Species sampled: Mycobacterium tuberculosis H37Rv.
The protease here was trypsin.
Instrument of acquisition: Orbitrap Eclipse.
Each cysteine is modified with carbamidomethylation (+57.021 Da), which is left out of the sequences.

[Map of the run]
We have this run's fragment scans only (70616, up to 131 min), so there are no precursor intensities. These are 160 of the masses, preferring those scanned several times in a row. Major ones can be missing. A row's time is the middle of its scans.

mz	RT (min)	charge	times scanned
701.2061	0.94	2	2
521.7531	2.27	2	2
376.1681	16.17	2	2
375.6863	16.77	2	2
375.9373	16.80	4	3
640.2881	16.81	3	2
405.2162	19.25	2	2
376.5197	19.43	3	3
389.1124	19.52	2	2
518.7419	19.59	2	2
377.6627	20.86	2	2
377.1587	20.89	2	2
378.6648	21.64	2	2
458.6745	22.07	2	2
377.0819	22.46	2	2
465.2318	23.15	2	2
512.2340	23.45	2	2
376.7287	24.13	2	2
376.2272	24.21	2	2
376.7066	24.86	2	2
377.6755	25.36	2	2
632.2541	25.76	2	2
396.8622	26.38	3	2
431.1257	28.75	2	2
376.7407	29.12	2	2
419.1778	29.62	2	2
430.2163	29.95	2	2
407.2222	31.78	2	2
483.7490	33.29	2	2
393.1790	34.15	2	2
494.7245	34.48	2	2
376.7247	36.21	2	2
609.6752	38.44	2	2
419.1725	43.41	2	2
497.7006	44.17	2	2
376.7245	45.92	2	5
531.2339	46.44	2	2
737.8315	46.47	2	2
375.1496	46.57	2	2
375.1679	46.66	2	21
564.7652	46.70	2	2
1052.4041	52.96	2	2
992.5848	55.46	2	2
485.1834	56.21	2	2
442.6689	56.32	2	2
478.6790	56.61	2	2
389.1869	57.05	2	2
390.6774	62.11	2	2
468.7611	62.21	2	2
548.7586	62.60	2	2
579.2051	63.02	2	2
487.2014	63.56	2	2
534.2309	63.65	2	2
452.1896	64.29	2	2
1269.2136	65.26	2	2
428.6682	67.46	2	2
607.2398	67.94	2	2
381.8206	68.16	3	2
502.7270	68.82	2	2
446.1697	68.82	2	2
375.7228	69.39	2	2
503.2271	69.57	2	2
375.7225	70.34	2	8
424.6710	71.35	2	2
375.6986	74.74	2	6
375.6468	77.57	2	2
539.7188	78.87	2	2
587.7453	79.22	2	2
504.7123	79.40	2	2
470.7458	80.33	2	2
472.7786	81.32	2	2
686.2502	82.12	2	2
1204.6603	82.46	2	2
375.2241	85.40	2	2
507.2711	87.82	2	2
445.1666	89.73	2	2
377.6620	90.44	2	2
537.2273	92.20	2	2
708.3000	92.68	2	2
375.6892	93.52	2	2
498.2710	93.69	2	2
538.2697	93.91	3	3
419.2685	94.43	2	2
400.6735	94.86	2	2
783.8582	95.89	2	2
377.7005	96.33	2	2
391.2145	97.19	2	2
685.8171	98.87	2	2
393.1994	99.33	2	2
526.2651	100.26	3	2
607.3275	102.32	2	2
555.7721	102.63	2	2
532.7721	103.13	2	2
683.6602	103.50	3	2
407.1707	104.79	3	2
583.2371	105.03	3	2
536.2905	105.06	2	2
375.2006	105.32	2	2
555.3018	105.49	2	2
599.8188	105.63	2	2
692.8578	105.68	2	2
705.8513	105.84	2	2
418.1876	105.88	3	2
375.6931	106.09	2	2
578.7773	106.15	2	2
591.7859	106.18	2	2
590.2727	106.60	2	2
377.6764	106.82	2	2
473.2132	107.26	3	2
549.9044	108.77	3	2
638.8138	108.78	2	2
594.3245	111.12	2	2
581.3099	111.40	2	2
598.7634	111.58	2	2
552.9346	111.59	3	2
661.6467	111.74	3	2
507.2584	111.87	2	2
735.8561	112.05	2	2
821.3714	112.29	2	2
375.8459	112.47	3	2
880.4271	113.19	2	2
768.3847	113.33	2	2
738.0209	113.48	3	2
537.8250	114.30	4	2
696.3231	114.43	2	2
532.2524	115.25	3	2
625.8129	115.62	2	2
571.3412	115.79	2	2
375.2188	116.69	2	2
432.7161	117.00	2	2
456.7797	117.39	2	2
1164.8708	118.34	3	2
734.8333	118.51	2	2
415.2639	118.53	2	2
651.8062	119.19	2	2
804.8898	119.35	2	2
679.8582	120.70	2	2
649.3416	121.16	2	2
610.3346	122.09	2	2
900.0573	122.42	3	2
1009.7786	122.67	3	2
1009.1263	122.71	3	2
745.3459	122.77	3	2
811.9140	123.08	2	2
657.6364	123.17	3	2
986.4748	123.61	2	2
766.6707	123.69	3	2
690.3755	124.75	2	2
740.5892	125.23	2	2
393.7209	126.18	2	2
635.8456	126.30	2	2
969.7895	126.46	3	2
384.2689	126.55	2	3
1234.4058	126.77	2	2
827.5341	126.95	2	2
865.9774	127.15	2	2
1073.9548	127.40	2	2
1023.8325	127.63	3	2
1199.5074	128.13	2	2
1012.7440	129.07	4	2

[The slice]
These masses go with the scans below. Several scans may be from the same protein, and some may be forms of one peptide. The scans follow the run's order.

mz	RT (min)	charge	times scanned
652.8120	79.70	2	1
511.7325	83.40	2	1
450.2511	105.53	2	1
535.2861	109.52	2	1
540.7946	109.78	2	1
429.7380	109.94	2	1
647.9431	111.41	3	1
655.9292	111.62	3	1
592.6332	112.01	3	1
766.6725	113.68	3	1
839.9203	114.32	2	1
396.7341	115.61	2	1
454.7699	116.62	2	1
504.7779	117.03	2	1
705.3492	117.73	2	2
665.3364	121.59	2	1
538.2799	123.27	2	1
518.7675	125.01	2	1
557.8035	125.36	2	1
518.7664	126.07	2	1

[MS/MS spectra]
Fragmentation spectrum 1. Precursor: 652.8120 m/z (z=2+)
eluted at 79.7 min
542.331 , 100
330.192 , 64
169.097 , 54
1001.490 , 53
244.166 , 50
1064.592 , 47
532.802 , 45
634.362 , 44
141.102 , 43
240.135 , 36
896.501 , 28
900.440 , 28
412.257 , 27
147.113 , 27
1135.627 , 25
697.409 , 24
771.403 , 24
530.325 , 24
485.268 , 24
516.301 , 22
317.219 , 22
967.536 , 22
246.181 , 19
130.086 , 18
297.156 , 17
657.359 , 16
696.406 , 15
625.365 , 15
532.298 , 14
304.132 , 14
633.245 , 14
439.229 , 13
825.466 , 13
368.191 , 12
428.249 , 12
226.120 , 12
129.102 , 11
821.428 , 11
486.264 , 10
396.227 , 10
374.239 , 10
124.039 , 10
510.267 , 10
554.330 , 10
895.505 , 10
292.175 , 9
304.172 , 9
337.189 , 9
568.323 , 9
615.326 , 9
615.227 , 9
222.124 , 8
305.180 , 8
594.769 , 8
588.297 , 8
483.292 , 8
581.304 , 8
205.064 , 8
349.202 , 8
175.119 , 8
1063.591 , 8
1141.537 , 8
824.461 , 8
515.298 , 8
Hits:
* VGM(ox)TENDPQAVK (0.99)
Source protein: Ferredoxin (fdxC, O50433)
Explained peaks: a2 = 129.102 | y1-NH3 = 130.086 | y1 = 147.113 | b3-CH4SO = 240.135 | y2 = 246.181 | int(PQA) = 297.156 | b3 = 304.132 | y3 = 317.219 | int(PQAV) = 396.227 | y4-NH3 = 428.249 | y5 = 542.331 | y11-NH3^2+ = 594.769 | y6 = 657.359 | y7 = 771.403 | y8 = 900.440 | y9 = 1001.490

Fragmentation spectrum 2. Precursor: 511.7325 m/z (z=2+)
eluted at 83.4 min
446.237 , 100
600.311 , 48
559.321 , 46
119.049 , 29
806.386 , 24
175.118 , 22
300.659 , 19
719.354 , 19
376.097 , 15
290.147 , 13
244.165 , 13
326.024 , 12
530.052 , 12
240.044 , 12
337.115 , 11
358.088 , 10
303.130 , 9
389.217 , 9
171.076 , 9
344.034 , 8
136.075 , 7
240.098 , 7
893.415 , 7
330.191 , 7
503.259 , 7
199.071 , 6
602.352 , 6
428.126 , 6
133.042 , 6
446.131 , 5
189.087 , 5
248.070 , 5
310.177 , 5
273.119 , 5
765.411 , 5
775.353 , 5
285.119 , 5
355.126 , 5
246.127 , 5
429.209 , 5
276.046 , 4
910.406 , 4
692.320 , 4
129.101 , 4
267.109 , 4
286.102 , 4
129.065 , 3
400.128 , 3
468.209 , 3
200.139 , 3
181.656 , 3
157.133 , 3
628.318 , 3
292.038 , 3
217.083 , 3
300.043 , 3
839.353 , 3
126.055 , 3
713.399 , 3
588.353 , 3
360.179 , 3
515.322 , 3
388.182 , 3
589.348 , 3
Hits:
* ESSCLGVDR (0.99)
Source protein: GMP reductase (guaB1, P9WKI3)
Explained peaks: immonium C(cam) = 133.042 | y1 = 175.118 | a2 = 189.087 | b2-H2O = 199.071 | b2 = 217.083 | int(SC) = 248.070 | y2-NH3 = 273.119 | b3-H2O = 286.102 | y2 = 290.147 | y6^2+ = 360.179 | y3 = 389.217 | y4-NH3 = 429.209 | b4-H2O = 446.131 | y4 = 446.237 | y5 = 559.321 | y6 = 719.354 | y7 = 806.386 | y8 = 893.415

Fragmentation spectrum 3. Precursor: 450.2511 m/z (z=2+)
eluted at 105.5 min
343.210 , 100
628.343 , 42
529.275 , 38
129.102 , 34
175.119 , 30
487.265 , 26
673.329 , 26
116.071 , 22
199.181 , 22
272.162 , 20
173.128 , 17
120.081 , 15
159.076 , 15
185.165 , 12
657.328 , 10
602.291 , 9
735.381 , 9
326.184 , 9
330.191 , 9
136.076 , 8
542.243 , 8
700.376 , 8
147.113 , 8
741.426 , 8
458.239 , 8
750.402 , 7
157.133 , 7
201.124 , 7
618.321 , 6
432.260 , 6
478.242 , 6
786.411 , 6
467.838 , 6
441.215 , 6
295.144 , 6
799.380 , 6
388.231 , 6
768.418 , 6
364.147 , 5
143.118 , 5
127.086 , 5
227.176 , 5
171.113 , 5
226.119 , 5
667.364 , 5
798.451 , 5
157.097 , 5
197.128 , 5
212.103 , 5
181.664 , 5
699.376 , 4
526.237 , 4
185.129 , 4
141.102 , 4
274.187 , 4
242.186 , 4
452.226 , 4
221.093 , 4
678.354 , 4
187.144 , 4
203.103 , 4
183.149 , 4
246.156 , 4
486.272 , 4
Hits:
* TGLVADPAR (0.99)
Source protein: Putative S-adenosyl-L-methionine-dependent methyltransferase Rv0893c (Rv0893c, P9WFI1)
Explained peaks: b2 = 159.076 | y1 = 175.119 | y2 = 246.156 | b3 = 272.162 | y3-NH3 = 326.184 | y3 = 343.210 | y4-NH3 = 441.215 | y4 = 458.239 | y5 = 529.275 | y6 = 628.343 | y7 = 741.426 | y8 = 798.451

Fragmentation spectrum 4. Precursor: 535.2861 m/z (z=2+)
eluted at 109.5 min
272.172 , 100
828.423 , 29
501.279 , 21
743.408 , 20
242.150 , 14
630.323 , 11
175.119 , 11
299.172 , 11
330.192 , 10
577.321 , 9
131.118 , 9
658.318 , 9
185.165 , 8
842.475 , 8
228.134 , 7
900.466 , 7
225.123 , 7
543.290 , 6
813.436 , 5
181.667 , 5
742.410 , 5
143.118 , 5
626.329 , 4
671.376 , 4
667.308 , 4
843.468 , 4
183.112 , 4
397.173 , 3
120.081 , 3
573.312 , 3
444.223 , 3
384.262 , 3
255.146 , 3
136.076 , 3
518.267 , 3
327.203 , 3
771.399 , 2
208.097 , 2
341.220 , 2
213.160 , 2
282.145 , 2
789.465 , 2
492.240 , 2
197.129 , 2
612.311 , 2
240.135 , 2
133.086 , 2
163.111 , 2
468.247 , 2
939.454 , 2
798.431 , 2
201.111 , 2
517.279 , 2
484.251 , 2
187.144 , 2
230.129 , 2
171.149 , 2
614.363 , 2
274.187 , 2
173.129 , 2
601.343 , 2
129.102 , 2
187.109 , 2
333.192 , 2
Hits:
* LQGIDVGDPR (0.99)
Source protein: 4-hydroxy-tetrahydrodipicolinate synthase (dapA, P9WP25)
Explained peaks: y1 = 175.119 | b2-NH3 = 225.123 | b2 = 242.150 | y2-NH3 = 255.146 | y2 = 272.172 | b3-NH3 = 282.145 | b3 = 299.172 | y4 = 444.223 | y5 = 543.290 | y6 = 658.318 | y7 = 771.399 | y8 = 828.423 | y9-NH3 = 939.454
Probable co-eluting peptide: GAVVLEPATGR (2+, m/z 535.30): b3 = 228.134 | b4 = 327.203 | y3 = 333.192 | y5 = 501.279 | y6 = 630.323 | y7 = 743.408 | y8 = 842.475

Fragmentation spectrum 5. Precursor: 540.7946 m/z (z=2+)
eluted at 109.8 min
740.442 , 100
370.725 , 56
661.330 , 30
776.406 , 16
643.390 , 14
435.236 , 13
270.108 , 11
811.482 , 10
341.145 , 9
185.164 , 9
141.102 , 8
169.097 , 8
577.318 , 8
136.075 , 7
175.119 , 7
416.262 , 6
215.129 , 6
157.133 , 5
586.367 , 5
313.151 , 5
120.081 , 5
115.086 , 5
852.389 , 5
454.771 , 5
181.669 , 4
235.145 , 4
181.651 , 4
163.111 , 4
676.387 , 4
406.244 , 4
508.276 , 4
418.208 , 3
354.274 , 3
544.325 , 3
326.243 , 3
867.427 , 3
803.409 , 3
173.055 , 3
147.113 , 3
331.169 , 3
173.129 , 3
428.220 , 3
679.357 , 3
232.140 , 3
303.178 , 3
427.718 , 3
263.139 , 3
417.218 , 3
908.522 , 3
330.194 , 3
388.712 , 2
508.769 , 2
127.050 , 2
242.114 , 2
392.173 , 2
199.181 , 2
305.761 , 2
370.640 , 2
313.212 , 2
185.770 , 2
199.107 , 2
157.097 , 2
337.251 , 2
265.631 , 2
Hits:
* GDPAPGGIGAIR (0.99)
Source protein: Conserved protein (Rv1919c, O53961)
Explained peaks: int(PA-CO) = 141.102 | int(PA) = 169.097 | b2 = 173.055 | y1 = 175.119 | a3 = 242.114 | b3 = 270.108 | a4 = 313.151 | b4 = 341.145 | y8^2+ = 370.725 | y9^2+ = 406.244 | y4 = 416.262 | y10^2+ = 454.771 | y6 = 586.367 | y7 = 643.390 | y8 = 740.442 | y9 = 811.482 | y10 = 908.522

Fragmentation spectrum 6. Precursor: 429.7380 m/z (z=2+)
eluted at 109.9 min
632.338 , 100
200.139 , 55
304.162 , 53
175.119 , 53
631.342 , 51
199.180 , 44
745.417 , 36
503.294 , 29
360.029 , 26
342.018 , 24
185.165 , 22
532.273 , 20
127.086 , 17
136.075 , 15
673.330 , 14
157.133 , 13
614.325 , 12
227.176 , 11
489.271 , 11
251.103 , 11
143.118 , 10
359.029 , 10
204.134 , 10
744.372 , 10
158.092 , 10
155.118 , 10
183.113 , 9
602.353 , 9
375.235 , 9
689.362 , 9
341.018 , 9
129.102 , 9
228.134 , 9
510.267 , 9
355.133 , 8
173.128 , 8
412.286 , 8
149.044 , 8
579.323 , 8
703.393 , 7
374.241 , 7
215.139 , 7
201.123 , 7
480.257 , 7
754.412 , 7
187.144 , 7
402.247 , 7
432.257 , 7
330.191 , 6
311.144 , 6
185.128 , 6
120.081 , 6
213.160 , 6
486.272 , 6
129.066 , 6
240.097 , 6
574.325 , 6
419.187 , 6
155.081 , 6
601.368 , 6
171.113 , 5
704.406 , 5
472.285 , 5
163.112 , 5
Hits:
* QELEALR (0.50)
* another sequence or form (0.50)
Source protein: Putative antitoxin VapB7 (vapB7, O06777), if the peptide is right
Explained peaks: y1-NH3 = 158.092 | y1 = 175.119 | b2-H2O = 240.097 | y5 = 601.368

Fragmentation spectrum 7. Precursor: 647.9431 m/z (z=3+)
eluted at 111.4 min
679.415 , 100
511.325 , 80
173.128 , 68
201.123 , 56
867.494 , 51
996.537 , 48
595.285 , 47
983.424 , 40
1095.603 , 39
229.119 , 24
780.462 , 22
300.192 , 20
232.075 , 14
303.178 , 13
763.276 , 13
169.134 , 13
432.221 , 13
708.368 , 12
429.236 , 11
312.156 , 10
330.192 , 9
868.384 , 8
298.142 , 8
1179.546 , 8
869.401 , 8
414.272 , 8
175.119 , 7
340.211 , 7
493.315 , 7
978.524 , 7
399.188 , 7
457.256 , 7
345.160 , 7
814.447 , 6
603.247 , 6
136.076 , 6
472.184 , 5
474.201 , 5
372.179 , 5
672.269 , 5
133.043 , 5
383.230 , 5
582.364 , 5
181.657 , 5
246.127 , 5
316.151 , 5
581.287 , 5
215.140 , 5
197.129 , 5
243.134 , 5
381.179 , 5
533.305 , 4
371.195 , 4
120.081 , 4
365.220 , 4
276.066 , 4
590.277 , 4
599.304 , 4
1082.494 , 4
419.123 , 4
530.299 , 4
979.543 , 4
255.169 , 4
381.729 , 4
Hits:
* ACIEECPVDCIYEGAR (0.99)
Source protein: Ferredoxin (fdxC, O50433)
Explained peaks: immonium C(cam) = 133.043 | immonium Y = 136.076 | y1 = 175.119 | b2 = 232.075 | y3 = 303.178 | int(PVD) = 312.156 | b3 = 345.160 | int(IEE) = 372.179 | int(EEC) = 419.123 | y4 = 432.221 | int(CPVD) = 472.184 | b4 = 474.201 | y10^2+ = 590.277 | y5 = 595.285 | b5 = 603.247 | y6 = 708.368 | b6 = 763.276 | y8 = 983.424 | y9 = 1082.494 | y10 = 1179.546
Probable co-eluting peptide: SIVESTPAPPGIK (2+, m/z 648.36): b2 = 201.123 | b3 = 300.192 | y4 = 414.272 | b4 = 429.236 | y5 = 511.325 | y6 = 582.364 | y7 = 679.415 | y8 = 780.462 | y9 = 867.494 | y10 = 996.537 | y11 = 1095.603

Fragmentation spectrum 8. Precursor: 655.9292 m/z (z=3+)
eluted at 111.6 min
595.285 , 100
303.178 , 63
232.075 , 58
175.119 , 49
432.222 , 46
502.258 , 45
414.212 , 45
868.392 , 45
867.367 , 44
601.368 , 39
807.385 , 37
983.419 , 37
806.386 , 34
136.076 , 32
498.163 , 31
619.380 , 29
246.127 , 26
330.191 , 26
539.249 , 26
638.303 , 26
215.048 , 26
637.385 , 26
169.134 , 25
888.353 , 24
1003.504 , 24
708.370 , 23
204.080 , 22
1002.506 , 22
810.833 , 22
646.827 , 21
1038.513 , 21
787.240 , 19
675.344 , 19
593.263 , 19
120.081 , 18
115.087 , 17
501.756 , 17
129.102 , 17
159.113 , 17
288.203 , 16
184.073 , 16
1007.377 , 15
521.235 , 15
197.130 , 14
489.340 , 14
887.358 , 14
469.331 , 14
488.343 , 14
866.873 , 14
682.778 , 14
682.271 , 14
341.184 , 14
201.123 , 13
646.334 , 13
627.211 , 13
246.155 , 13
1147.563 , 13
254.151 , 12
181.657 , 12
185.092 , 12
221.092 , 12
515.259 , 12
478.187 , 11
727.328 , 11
Against scan 7, this peptide measures about 23.96 Da heavier. Recurring here: scan 7's b2, y1, y3, y4, y5, y6 and y8. Moved by the same mass: that scan's b4 to 498.163, b5 to 627.211, b6 to 787.240.
Hits:
* ACIEECPVDCIYEGAR plus an aluminium ion in place of three protons (+23.958 Da), site not determined (0.90)
Source protein: Ferredoxin (fdxC, O50433)
Explained peaks: immonium Y = 136.076 | y1 = 175.119 | a2 = 204.080 | b2 = 232.075 | y2 = 246.155 | y3 = 303.178 | y4-H2O = 414.212 | y4 = 432.222 | b4 = 498.163 | y5 = 595.285 | b5 = 627.211 | y6 = 708.370 | b6 = 787.240 | y7 = 868.392 | y8 = 983.419

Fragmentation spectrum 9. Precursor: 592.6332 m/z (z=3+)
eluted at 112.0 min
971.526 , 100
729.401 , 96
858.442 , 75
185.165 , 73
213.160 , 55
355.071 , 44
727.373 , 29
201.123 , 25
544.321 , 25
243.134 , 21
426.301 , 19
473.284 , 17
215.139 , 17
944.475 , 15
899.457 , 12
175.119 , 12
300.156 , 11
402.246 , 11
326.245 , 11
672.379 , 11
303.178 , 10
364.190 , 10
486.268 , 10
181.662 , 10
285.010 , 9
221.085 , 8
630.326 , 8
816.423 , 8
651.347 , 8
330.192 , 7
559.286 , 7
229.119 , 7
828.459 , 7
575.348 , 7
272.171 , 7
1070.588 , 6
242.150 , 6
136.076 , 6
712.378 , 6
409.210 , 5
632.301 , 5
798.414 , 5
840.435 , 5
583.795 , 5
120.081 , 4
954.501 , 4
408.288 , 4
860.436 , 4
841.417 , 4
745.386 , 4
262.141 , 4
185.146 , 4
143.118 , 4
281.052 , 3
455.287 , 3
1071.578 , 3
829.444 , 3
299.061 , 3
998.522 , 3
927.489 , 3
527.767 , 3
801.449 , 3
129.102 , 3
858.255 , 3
Hits:
* DIAVTDYVTAPAGTEPR (0.99)
Source protein: GMP reductase (guaB1, P9WKI3)
Explained peaks: immonium Y = 136.076 | y1 = 175.119 | a2 = 201.123 | b2 = 229.119 | y2 = 272.171 | b3 = 300.156 | y7^2+ = 364.190 | y5 = 559.286 | y6 = 630.326 | y7 = 727.373 | y8 = 798.414 | y9 = 899.457 | y10 = 998.522
Probable co-eluting peptide: LVLEGQAAVQR (2+, m/z 592.34): b2 = 213.160 | y2 = 303.178 | b3 = 326.245 | y3 = 402.246 | b4 = 455.287 | y4 = 473.284 | y5 = 544.321 | y6 = 672.379 | y7 = 729.401 | y8 = 858.442 | y9 = 971.526

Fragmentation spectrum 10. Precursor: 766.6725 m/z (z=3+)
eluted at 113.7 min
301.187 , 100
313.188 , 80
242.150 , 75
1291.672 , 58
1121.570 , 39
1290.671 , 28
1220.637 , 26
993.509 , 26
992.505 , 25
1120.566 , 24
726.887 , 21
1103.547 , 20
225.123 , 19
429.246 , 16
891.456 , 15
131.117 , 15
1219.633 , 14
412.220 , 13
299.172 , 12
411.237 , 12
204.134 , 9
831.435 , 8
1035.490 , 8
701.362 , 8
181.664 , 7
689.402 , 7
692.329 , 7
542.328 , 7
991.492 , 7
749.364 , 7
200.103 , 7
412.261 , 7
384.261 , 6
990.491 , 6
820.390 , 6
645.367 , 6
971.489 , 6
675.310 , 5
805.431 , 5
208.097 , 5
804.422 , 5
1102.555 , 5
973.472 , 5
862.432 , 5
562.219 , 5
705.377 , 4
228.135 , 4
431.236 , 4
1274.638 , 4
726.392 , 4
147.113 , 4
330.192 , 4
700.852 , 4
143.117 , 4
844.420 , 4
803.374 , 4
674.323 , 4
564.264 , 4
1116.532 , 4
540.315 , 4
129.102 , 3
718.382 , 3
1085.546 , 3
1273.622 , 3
Hits:
* DAGMEVCCGGILGM(ox)GETLQQR (0.60)
* another sequence or form (0.40)
Source protein: Biotin synthase (bioB, P9WPQ7), if the peptide is right
Explained peaks: y3 = 431.236 | y5 = 645.367 | y7 = 831.435 | y9-CH4SO = 971.489 | y9 = 1035.490
Probable co-eluting peptide: IQAVQTSDFIQPGK (2+, m/z 766.41): y1 = 147.113 | y2 = 204.134 | b2 = 242.150 | y3 = 301.187 | b3 = 313.188 | y4 = 429.246 | b5 = 540.315 | y5 = 542.328 | y6 = 689.402 | y7 = 804.422 | y8 = 891.456 | b9 = 990.491 | y9 = 992.505 | y10 = 1120.566 | y11 = 1219.633 | y12 = 1290.671

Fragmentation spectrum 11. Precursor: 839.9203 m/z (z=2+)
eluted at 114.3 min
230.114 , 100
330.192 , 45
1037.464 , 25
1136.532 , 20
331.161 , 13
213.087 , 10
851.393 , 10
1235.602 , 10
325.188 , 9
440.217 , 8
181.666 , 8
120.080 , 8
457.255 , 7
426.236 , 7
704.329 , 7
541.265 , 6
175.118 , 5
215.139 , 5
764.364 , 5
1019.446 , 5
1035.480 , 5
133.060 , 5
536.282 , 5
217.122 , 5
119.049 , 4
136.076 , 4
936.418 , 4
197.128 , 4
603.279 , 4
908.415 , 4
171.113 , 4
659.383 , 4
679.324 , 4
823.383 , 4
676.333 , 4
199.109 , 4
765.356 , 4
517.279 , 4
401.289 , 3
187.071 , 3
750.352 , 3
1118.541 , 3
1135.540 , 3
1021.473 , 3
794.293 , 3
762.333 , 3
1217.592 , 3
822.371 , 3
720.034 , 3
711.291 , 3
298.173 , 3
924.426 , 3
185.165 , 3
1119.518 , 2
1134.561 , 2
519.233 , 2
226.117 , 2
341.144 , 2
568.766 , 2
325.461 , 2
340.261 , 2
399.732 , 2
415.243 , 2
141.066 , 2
Hits:
* TPVQDYFGEVVLTPN (0.99)
Source protein: Conserved protein (Rv1919c, O53961)
Explained peaks: immonium F = 120.080 | y1 = 133.060 | immonium Y = 136.076 | a2 = 171.113 | int(GE) = 187.071 | int(PV) = 197.128 | b2 = 199.109 | y2-NH3 = 213.087 | int(LT) = 215.139 | y2 = 230.114 | b3 = 298.173 | int(PVQ) = 325.188 | y3 = 331.161 | b4 = 426.236 | int(PVQD) = 440.217 | b5 = 541.265 | int(PVQDY) = 603.279 | a6 = 676.333 | b6 = 704.329 | int(PVQDYF) = 750.352 | b7 = 851.393 | b8 = 908.415 | b9-H2O = 1019.446 | b9 = 1037.464 | b10-NH3 = 1119.518 | b10 = 1136.532 | b11-H2O = 1217.592 | b11 = 1235.602

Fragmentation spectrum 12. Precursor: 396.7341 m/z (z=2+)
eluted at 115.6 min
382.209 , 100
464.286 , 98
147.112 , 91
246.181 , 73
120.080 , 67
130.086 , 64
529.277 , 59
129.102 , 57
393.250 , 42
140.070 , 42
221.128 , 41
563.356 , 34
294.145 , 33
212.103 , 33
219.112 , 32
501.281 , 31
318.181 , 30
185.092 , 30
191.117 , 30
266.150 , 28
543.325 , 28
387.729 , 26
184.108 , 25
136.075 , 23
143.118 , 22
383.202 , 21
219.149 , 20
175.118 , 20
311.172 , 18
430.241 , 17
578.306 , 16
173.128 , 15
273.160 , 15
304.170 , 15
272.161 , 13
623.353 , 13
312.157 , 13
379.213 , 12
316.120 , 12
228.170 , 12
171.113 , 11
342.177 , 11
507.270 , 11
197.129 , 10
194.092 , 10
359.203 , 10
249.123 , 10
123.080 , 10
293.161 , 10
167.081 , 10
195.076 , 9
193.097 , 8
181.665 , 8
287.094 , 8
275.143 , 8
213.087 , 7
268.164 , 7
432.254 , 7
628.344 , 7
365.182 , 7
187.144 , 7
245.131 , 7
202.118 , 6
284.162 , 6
Hits:
* QTVAFVK (0.99)
Source protein: GMP reductase (guaB1, P9WKI3)
Explained peaks: immonium F = 120.080 | y1-H2O = 129.102 | y1-NH3 = 130.086 | int(VA-CO) = 143.118 | y1 = 147.112 | int(VA) = 171.113 | int(AF-CO) = 191.117 | a2 = 202.118 | b2-H2O = 212.103 | b2-NH3 = 213.087 | int(AF) = 219.112 | y2-H2O = 228.170 | y2 = 246.181 | int(TVA) = 272.161 | b3-H2O = 311.172 | b3-NH3 = 312.157 | int(VAF) = 318.181 | b4-H2O = 382.209 | precursor-H2O^2+ = 387.729 | y3 = 393.250 | y4 = 464.286 | b5-H2O = 529.277 | y5 = 563.356 | b6-H2O = 628.344

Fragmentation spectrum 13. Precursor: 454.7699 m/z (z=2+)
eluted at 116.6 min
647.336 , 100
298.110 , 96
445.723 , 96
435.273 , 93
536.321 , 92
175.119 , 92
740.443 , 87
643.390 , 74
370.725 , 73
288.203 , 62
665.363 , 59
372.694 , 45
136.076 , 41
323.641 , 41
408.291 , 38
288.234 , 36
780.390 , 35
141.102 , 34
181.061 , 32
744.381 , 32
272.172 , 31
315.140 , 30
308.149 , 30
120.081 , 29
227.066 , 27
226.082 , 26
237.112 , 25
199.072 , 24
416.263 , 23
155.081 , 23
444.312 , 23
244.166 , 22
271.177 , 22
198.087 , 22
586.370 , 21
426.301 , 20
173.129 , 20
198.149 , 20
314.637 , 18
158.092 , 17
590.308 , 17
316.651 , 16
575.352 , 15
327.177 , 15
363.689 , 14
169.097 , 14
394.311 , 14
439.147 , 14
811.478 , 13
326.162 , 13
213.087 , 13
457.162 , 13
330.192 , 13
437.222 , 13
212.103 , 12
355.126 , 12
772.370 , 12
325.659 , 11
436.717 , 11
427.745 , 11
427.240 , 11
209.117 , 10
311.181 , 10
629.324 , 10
Relative to scan 5, this peptide measures about 172.05 Da lighter. Shared peaks include scan 5's y1, y4, y6, y7, y8, y8^2+ and y9. Shifted by that mass: that scan's b4 to 169.097 (b2 here).
Hits:
* PAPGGIGAIR (0.99)
Source protein: Conserved protein (Rv1919c, O53961)
Explained peaks: a2 = 141.102 | y1-NH3 = 158.092 | b2 = 169.097 | y1 = 175.119 | int(PGG) = 212.103 | y2-NH3 = 271.177 | y2 = 288.203 | y8^2+ = 370.725 | y4 = 416.263 | y6 = 586.370 | y7 = 643.390 | y8 = 740.443 | y9 = 811.478

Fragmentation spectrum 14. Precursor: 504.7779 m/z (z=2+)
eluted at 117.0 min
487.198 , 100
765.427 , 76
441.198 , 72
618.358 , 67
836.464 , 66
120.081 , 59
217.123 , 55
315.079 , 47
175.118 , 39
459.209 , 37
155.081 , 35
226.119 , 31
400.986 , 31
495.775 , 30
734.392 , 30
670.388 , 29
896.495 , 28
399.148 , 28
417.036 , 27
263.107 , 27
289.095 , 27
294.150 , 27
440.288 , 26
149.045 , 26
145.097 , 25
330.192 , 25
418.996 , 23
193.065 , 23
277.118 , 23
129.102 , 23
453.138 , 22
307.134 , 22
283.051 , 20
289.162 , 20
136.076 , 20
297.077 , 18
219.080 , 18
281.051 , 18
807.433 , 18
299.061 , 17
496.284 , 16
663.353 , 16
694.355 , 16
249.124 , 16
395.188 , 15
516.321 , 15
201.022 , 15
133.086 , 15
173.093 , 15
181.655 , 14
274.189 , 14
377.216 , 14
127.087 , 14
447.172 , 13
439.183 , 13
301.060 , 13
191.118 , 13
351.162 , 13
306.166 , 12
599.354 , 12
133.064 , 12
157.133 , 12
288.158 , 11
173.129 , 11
Hits:
* ATAFLQTTR (0.98)
Source protein: AAA+ ATPase domain-containing protein (Rv1204c, O05305)
Explained peaks: immonium F = 120.081 | a2 = 145.097 | b2-H2O = 155.081 | b2 = 173.093 | y1 = 175.118 | b3-H2O = 226.119 | y3 = 377.216 | precursor-H2O^2+ = 495.775 | y5 = 618.358 | y6 = 765.427 | y7 = 836.464

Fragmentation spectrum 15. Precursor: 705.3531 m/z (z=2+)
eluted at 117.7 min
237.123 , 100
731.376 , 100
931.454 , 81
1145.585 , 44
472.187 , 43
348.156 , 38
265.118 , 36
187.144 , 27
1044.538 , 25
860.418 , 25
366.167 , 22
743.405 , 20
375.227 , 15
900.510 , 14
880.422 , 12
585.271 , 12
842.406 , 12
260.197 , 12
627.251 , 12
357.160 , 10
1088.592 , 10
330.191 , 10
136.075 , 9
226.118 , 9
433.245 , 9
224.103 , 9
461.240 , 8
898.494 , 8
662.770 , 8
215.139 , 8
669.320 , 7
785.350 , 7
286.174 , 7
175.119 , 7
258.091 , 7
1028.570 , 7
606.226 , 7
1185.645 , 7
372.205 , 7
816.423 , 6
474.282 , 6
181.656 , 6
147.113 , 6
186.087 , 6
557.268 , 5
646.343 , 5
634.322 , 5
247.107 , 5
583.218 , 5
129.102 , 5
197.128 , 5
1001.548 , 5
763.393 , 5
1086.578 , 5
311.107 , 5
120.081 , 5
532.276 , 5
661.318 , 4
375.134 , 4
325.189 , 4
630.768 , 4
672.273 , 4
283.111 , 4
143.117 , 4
Hits:
* TYTIAEPCVDIK (0.99)
Source protein: Ferredoxin (fdxC, O50433)
Explained peaks: y1-H2O = 129.102 | immonium Y = 136.075 | y1 = 147.113 | int(TI-CO) = 187.144 | int(TI-H2O) = 197.128 | int(TI) = 215.139 | a2 = 237.123 | b2-H2O = 247.107 | int(PC) = 258.091 | y2 = 260.197 | b2 = 265.118 | int(TIA) = 286.174 | b3-H2O = 348.156 | int(PCV) = 357.160 | b3 = 366.167 | int(CVD) = 375.134 | y3 = 375.227 | b4-H2O = 461.240 | int(PCVD) = 472.187 | b5-H2O = 532.276 | int(PCVDI) = 585.271 | y5 = 634.322 | b6-H2O = 661.318 | y6 = 731.376 | y7-H2O = 842.406 | y7 = 860.418 | y8 = 931.454 | y9 = 1044.538 | y10 = 1145.585

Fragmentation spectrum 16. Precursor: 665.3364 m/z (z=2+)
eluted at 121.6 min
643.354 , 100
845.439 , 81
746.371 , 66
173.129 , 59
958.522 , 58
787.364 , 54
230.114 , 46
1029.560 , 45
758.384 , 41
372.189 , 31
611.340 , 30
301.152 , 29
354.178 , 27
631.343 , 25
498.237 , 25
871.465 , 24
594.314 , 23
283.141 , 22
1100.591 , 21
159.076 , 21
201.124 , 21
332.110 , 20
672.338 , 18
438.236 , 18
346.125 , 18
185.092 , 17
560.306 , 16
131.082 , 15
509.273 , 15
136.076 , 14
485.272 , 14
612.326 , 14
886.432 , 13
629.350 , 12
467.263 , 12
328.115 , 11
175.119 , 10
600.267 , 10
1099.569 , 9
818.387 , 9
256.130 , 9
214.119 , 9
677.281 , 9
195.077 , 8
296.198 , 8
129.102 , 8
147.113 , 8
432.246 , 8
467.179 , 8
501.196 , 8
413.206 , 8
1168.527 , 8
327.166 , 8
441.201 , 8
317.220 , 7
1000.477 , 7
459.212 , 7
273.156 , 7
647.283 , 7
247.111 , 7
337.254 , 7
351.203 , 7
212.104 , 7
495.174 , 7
Hits:
* ETDLLDPANSVR (0.99)
Source protein: Uncharacterized aminopeptidase Rv1333 (Rv1333, P9WM23)
Explained peaks: y1 = 175.119 | b3-H2O = 328.115 | b3 = 346.125 | b4-H2O = 441.201 | b4 = 459.212 | y6 = 643.354 | y7 = 758.384 | y8 = 871.465 | y10 = 1099.569
Probable co-eluting peptide: SAAAALVDAGADAVK (2+, m/z 665.35): y1 = 147.113 | b2 = 159.076 | b3 = 230.114 | b4 = 301.152 | y3 = 317.220 | b5 = 372.189 | y4 = 432.246 | b6 = 485.272 | y6 = 560.306 | y7 = 631.343 | y8 = 746.371 | y9 = 845.439 | y10 = 958.522 | y11 = 1029.560 | y12 = 1100.591

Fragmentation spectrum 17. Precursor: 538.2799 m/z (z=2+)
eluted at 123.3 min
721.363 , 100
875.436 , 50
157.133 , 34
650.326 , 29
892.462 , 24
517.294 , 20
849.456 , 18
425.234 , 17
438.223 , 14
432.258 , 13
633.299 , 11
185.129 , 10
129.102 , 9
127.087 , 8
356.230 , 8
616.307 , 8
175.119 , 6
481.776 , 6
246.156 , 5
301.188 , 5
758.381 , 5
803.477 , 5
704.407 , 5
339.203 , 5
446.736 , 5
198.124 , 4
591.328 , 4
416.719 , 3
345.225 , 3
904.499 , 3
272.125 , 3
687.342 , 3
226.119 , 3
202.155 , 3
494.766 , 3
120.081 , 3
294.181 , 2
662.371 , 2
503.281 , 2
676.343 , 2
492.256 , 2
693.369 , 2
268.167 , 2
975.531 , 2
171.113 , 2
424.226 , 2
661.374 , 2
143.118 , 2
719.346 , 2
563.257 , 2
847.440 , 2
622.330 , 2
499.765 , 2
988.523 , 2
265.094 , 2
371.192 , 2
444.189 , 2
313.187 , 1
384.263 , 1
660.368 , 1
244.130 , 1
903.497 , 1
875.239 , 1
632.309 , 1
Hits:
* FGIAAPASADR (0.90)
Source protein: Probable glycerophosphodiester phosphodiesterase 1 (glpQ1, P9WMU3)
Explained peaks: immonium F = 120.081 | y1 = 175.119 | y6 = 616.307 | y7 = 687.342 | y8 = 758.381

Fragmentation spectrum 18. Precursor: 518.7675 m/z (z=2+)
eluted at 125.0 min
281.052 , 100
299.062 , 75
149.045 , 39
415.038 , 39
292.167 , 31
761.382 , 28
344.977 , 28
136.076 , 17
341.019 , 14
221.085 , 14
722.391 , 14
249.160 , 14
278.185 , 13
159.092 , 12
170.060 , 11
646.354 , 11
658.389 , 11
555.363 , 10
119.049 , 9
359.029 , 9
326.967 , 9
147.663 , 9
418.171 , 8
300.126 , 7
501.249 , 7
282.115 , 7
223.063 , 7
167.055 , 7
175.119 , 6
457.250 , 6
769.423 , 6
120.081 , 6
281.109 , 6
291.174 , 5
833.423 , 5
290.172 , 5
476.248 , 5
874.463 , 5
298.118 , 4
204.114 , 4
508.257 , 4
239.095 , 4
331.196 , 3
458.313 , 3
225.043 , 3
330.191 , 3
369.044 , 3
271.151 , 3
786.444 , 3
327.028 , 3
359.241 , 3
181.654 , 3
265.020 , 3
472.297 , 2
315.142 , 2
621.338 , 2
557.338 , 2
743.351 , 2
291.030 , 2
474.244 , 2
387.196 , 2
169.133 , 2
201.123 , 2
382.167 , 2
Hits:
* WQTLSM(ox)VR (0.90)
Source protein: Biotin synthase (bioB, P9WPQ7)
Explained peaks: immonium W = 159.092 | y1 = 175.119 | b2-NH3 = 298.118 | b2 = 315.142 | y4 = 508.257 | y5-CH4SO = 557.338 | y5 = 621.338 | y6-CH4SO = 658.389 | y6 = 722.391 | y7-CH4SO = 786.444 | y7-NH3 = 833.423
Probable co-eluting peptide: YLDGLTAER (2+, m/z 519.27): y4 = 476.248 | y6 = 646.354 | y7 = 761.382 | y8 = 874.463

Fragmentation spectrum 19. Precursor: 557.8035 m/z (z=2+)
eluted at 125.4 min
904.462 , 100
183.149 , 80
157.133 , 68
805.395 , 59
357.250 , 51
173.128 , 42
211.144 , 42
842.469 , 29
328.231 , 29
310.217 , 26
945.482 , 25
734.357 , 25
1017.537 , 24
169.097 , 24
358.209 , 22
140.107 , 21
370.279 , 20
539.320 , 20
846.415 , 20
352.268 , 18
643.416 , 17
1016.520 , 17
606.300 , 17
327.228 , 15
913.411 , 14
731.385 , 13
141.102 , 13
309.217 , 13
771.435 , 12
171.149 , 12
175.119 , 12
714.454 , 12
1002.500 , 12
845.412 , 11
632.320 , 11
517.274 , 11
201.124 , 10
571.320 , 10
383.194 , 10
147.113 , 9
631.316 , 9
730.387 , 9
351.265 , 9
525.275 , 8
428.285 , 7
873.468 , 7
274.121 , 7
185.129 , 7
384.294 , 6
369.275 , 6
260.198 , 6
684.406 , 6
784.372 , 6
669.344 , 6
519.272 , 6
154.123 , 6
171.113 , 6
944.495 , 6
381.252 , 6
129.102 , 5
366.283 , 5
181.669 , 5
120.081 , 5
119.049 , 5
Hits:
* PIVAQSSWAR (0.99)
Source protein: Conserved protein (Rv1919c, O53961)
Explained peaks: y1 = 175.119 | a2 = 183.149 | b2 = 211.144 | b4 = 381.252 | y4 = 519.272 | y5 = 606.300 | y6 = 734.357 | y7 = 805.395 | y8 = 904.462

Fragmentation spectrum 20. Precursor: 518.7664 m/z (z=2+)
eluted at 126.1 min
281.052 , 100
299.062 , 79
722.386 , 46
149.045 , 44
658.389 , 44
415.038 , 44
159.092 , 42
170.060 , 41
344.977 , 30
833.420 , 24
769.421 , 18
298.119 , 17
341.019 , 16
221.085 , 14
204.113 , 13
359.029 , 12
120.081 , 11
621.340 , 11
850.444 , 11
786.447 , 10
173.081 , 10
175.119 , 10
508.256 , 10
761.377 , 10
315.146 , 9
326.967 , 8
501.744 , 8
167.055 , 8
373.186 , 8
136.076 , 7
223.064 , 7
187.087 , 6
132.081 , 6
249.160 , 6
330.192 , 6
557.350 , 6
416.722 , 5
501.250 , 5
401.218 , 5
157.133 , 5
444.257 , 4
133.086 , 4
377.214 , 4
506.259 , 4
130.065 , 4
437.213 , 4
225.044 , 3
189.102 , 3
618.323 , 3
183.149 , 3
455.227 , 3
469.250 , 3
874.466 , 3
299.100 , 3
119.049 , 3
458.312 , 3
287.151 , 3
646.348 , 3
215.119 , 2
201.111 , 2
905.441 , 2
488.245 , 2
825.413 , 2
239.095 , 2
Same precursor as scan 18. Recurring here: that scan's b2, y1, y4, y5 and y6.
Hits:
* WQTLSM(ox)VR (0.99)
Source protein: Biotin synthase (bioB, P9WPQ7)
Explained peaks: immonium W = 159.092 | y1 = 175.119 | a2 = 287.151 | b2-NH3 = 298.119 | b2 = 315.146 | y7-H2O^2+ = 416.722 | y4-CH4SO = 444.257 | y4 = 508.256 | y5 = 621.340 | y6-CH4SO = 658.389 | y6 = 722.386 | y7-CH4SO = 786.447 | y7-NH3 = 833.420 | y7 = 850.444

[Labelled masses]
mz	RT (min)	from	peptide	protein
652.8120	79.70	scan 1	VGM(ox)TENDPQAVK	fdxC
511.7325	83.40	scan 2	ESSCLGVDR	guaB1
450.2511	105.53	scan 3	TGLVADPAR	Rv0893c
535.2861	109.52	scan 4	LQGIDVGDPR	dapA
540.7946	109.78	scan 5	GDPAPGGIGAIR	Conserved protein (O53961)
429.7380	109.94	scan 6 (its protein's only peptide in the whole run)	QELEALR (uncertain)	vapB7, if the peptide is right (rests on one peptide)
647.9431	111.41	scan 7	ACIEECPVDCIYEGAR	fdxC
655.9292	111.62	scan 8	ACIEECPVDCIYEGAR with an aluminium ion in place of three protons (+23.958 Da) (unlocalised)	fdxC
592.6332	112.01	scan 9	DIAVTDYVTAPAGTEPR	guaB1
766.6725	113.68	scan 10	DAGMEVCCGGILGM(ox)GETLQQR (uncertain)	bioB, if the peptide is right
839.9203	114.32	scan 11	TPVQDYFGEVVLTPN	Conserved protein (O53961)
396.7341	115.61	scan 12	QTVAFVK	guaB1
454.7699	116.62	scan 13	PAPGGIGAIR	Conserved protein (O53961)
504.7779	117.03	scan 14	ATAFLQTTR	AAA+ ATPase domain-containing protein (O05305)
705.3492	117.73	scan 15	TYTIAEPCVDIK	fdxC
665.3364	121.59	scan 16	ETDLLDPANSVR	Rv1333
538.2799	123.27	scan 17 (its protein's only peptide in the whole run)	FGIAAPASADR	glpQ1 (rests on one peptide)
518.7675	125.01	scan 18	WQTLSM(ox)VR	bioB
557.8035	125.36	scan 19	PIVAQSSWAR	Conserved protein (O53961)
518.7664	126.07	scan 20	WQTLSM(ox)VR	bioB

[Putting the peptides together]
- Scans 1, 7, 8 and 15: 3 peptides of Ferredoxin (fdxC, O50433). These scans cover residues 2-13, 16-31 and 88-99 of its 108 residues.
- Scans 2, 9 and 12: 3 peptides of GMP reductase (guaB1, P9WKI3). These scans cover residues 85-91, 138-146 and 152-168 of its 479 residues.
- Scans 5, 11, 13 and 19: 4 peptides of Conserved protein (Rv1919c, O53961). These scans cover residues 37-46, 48-59 and 90-104 of its 154 residues.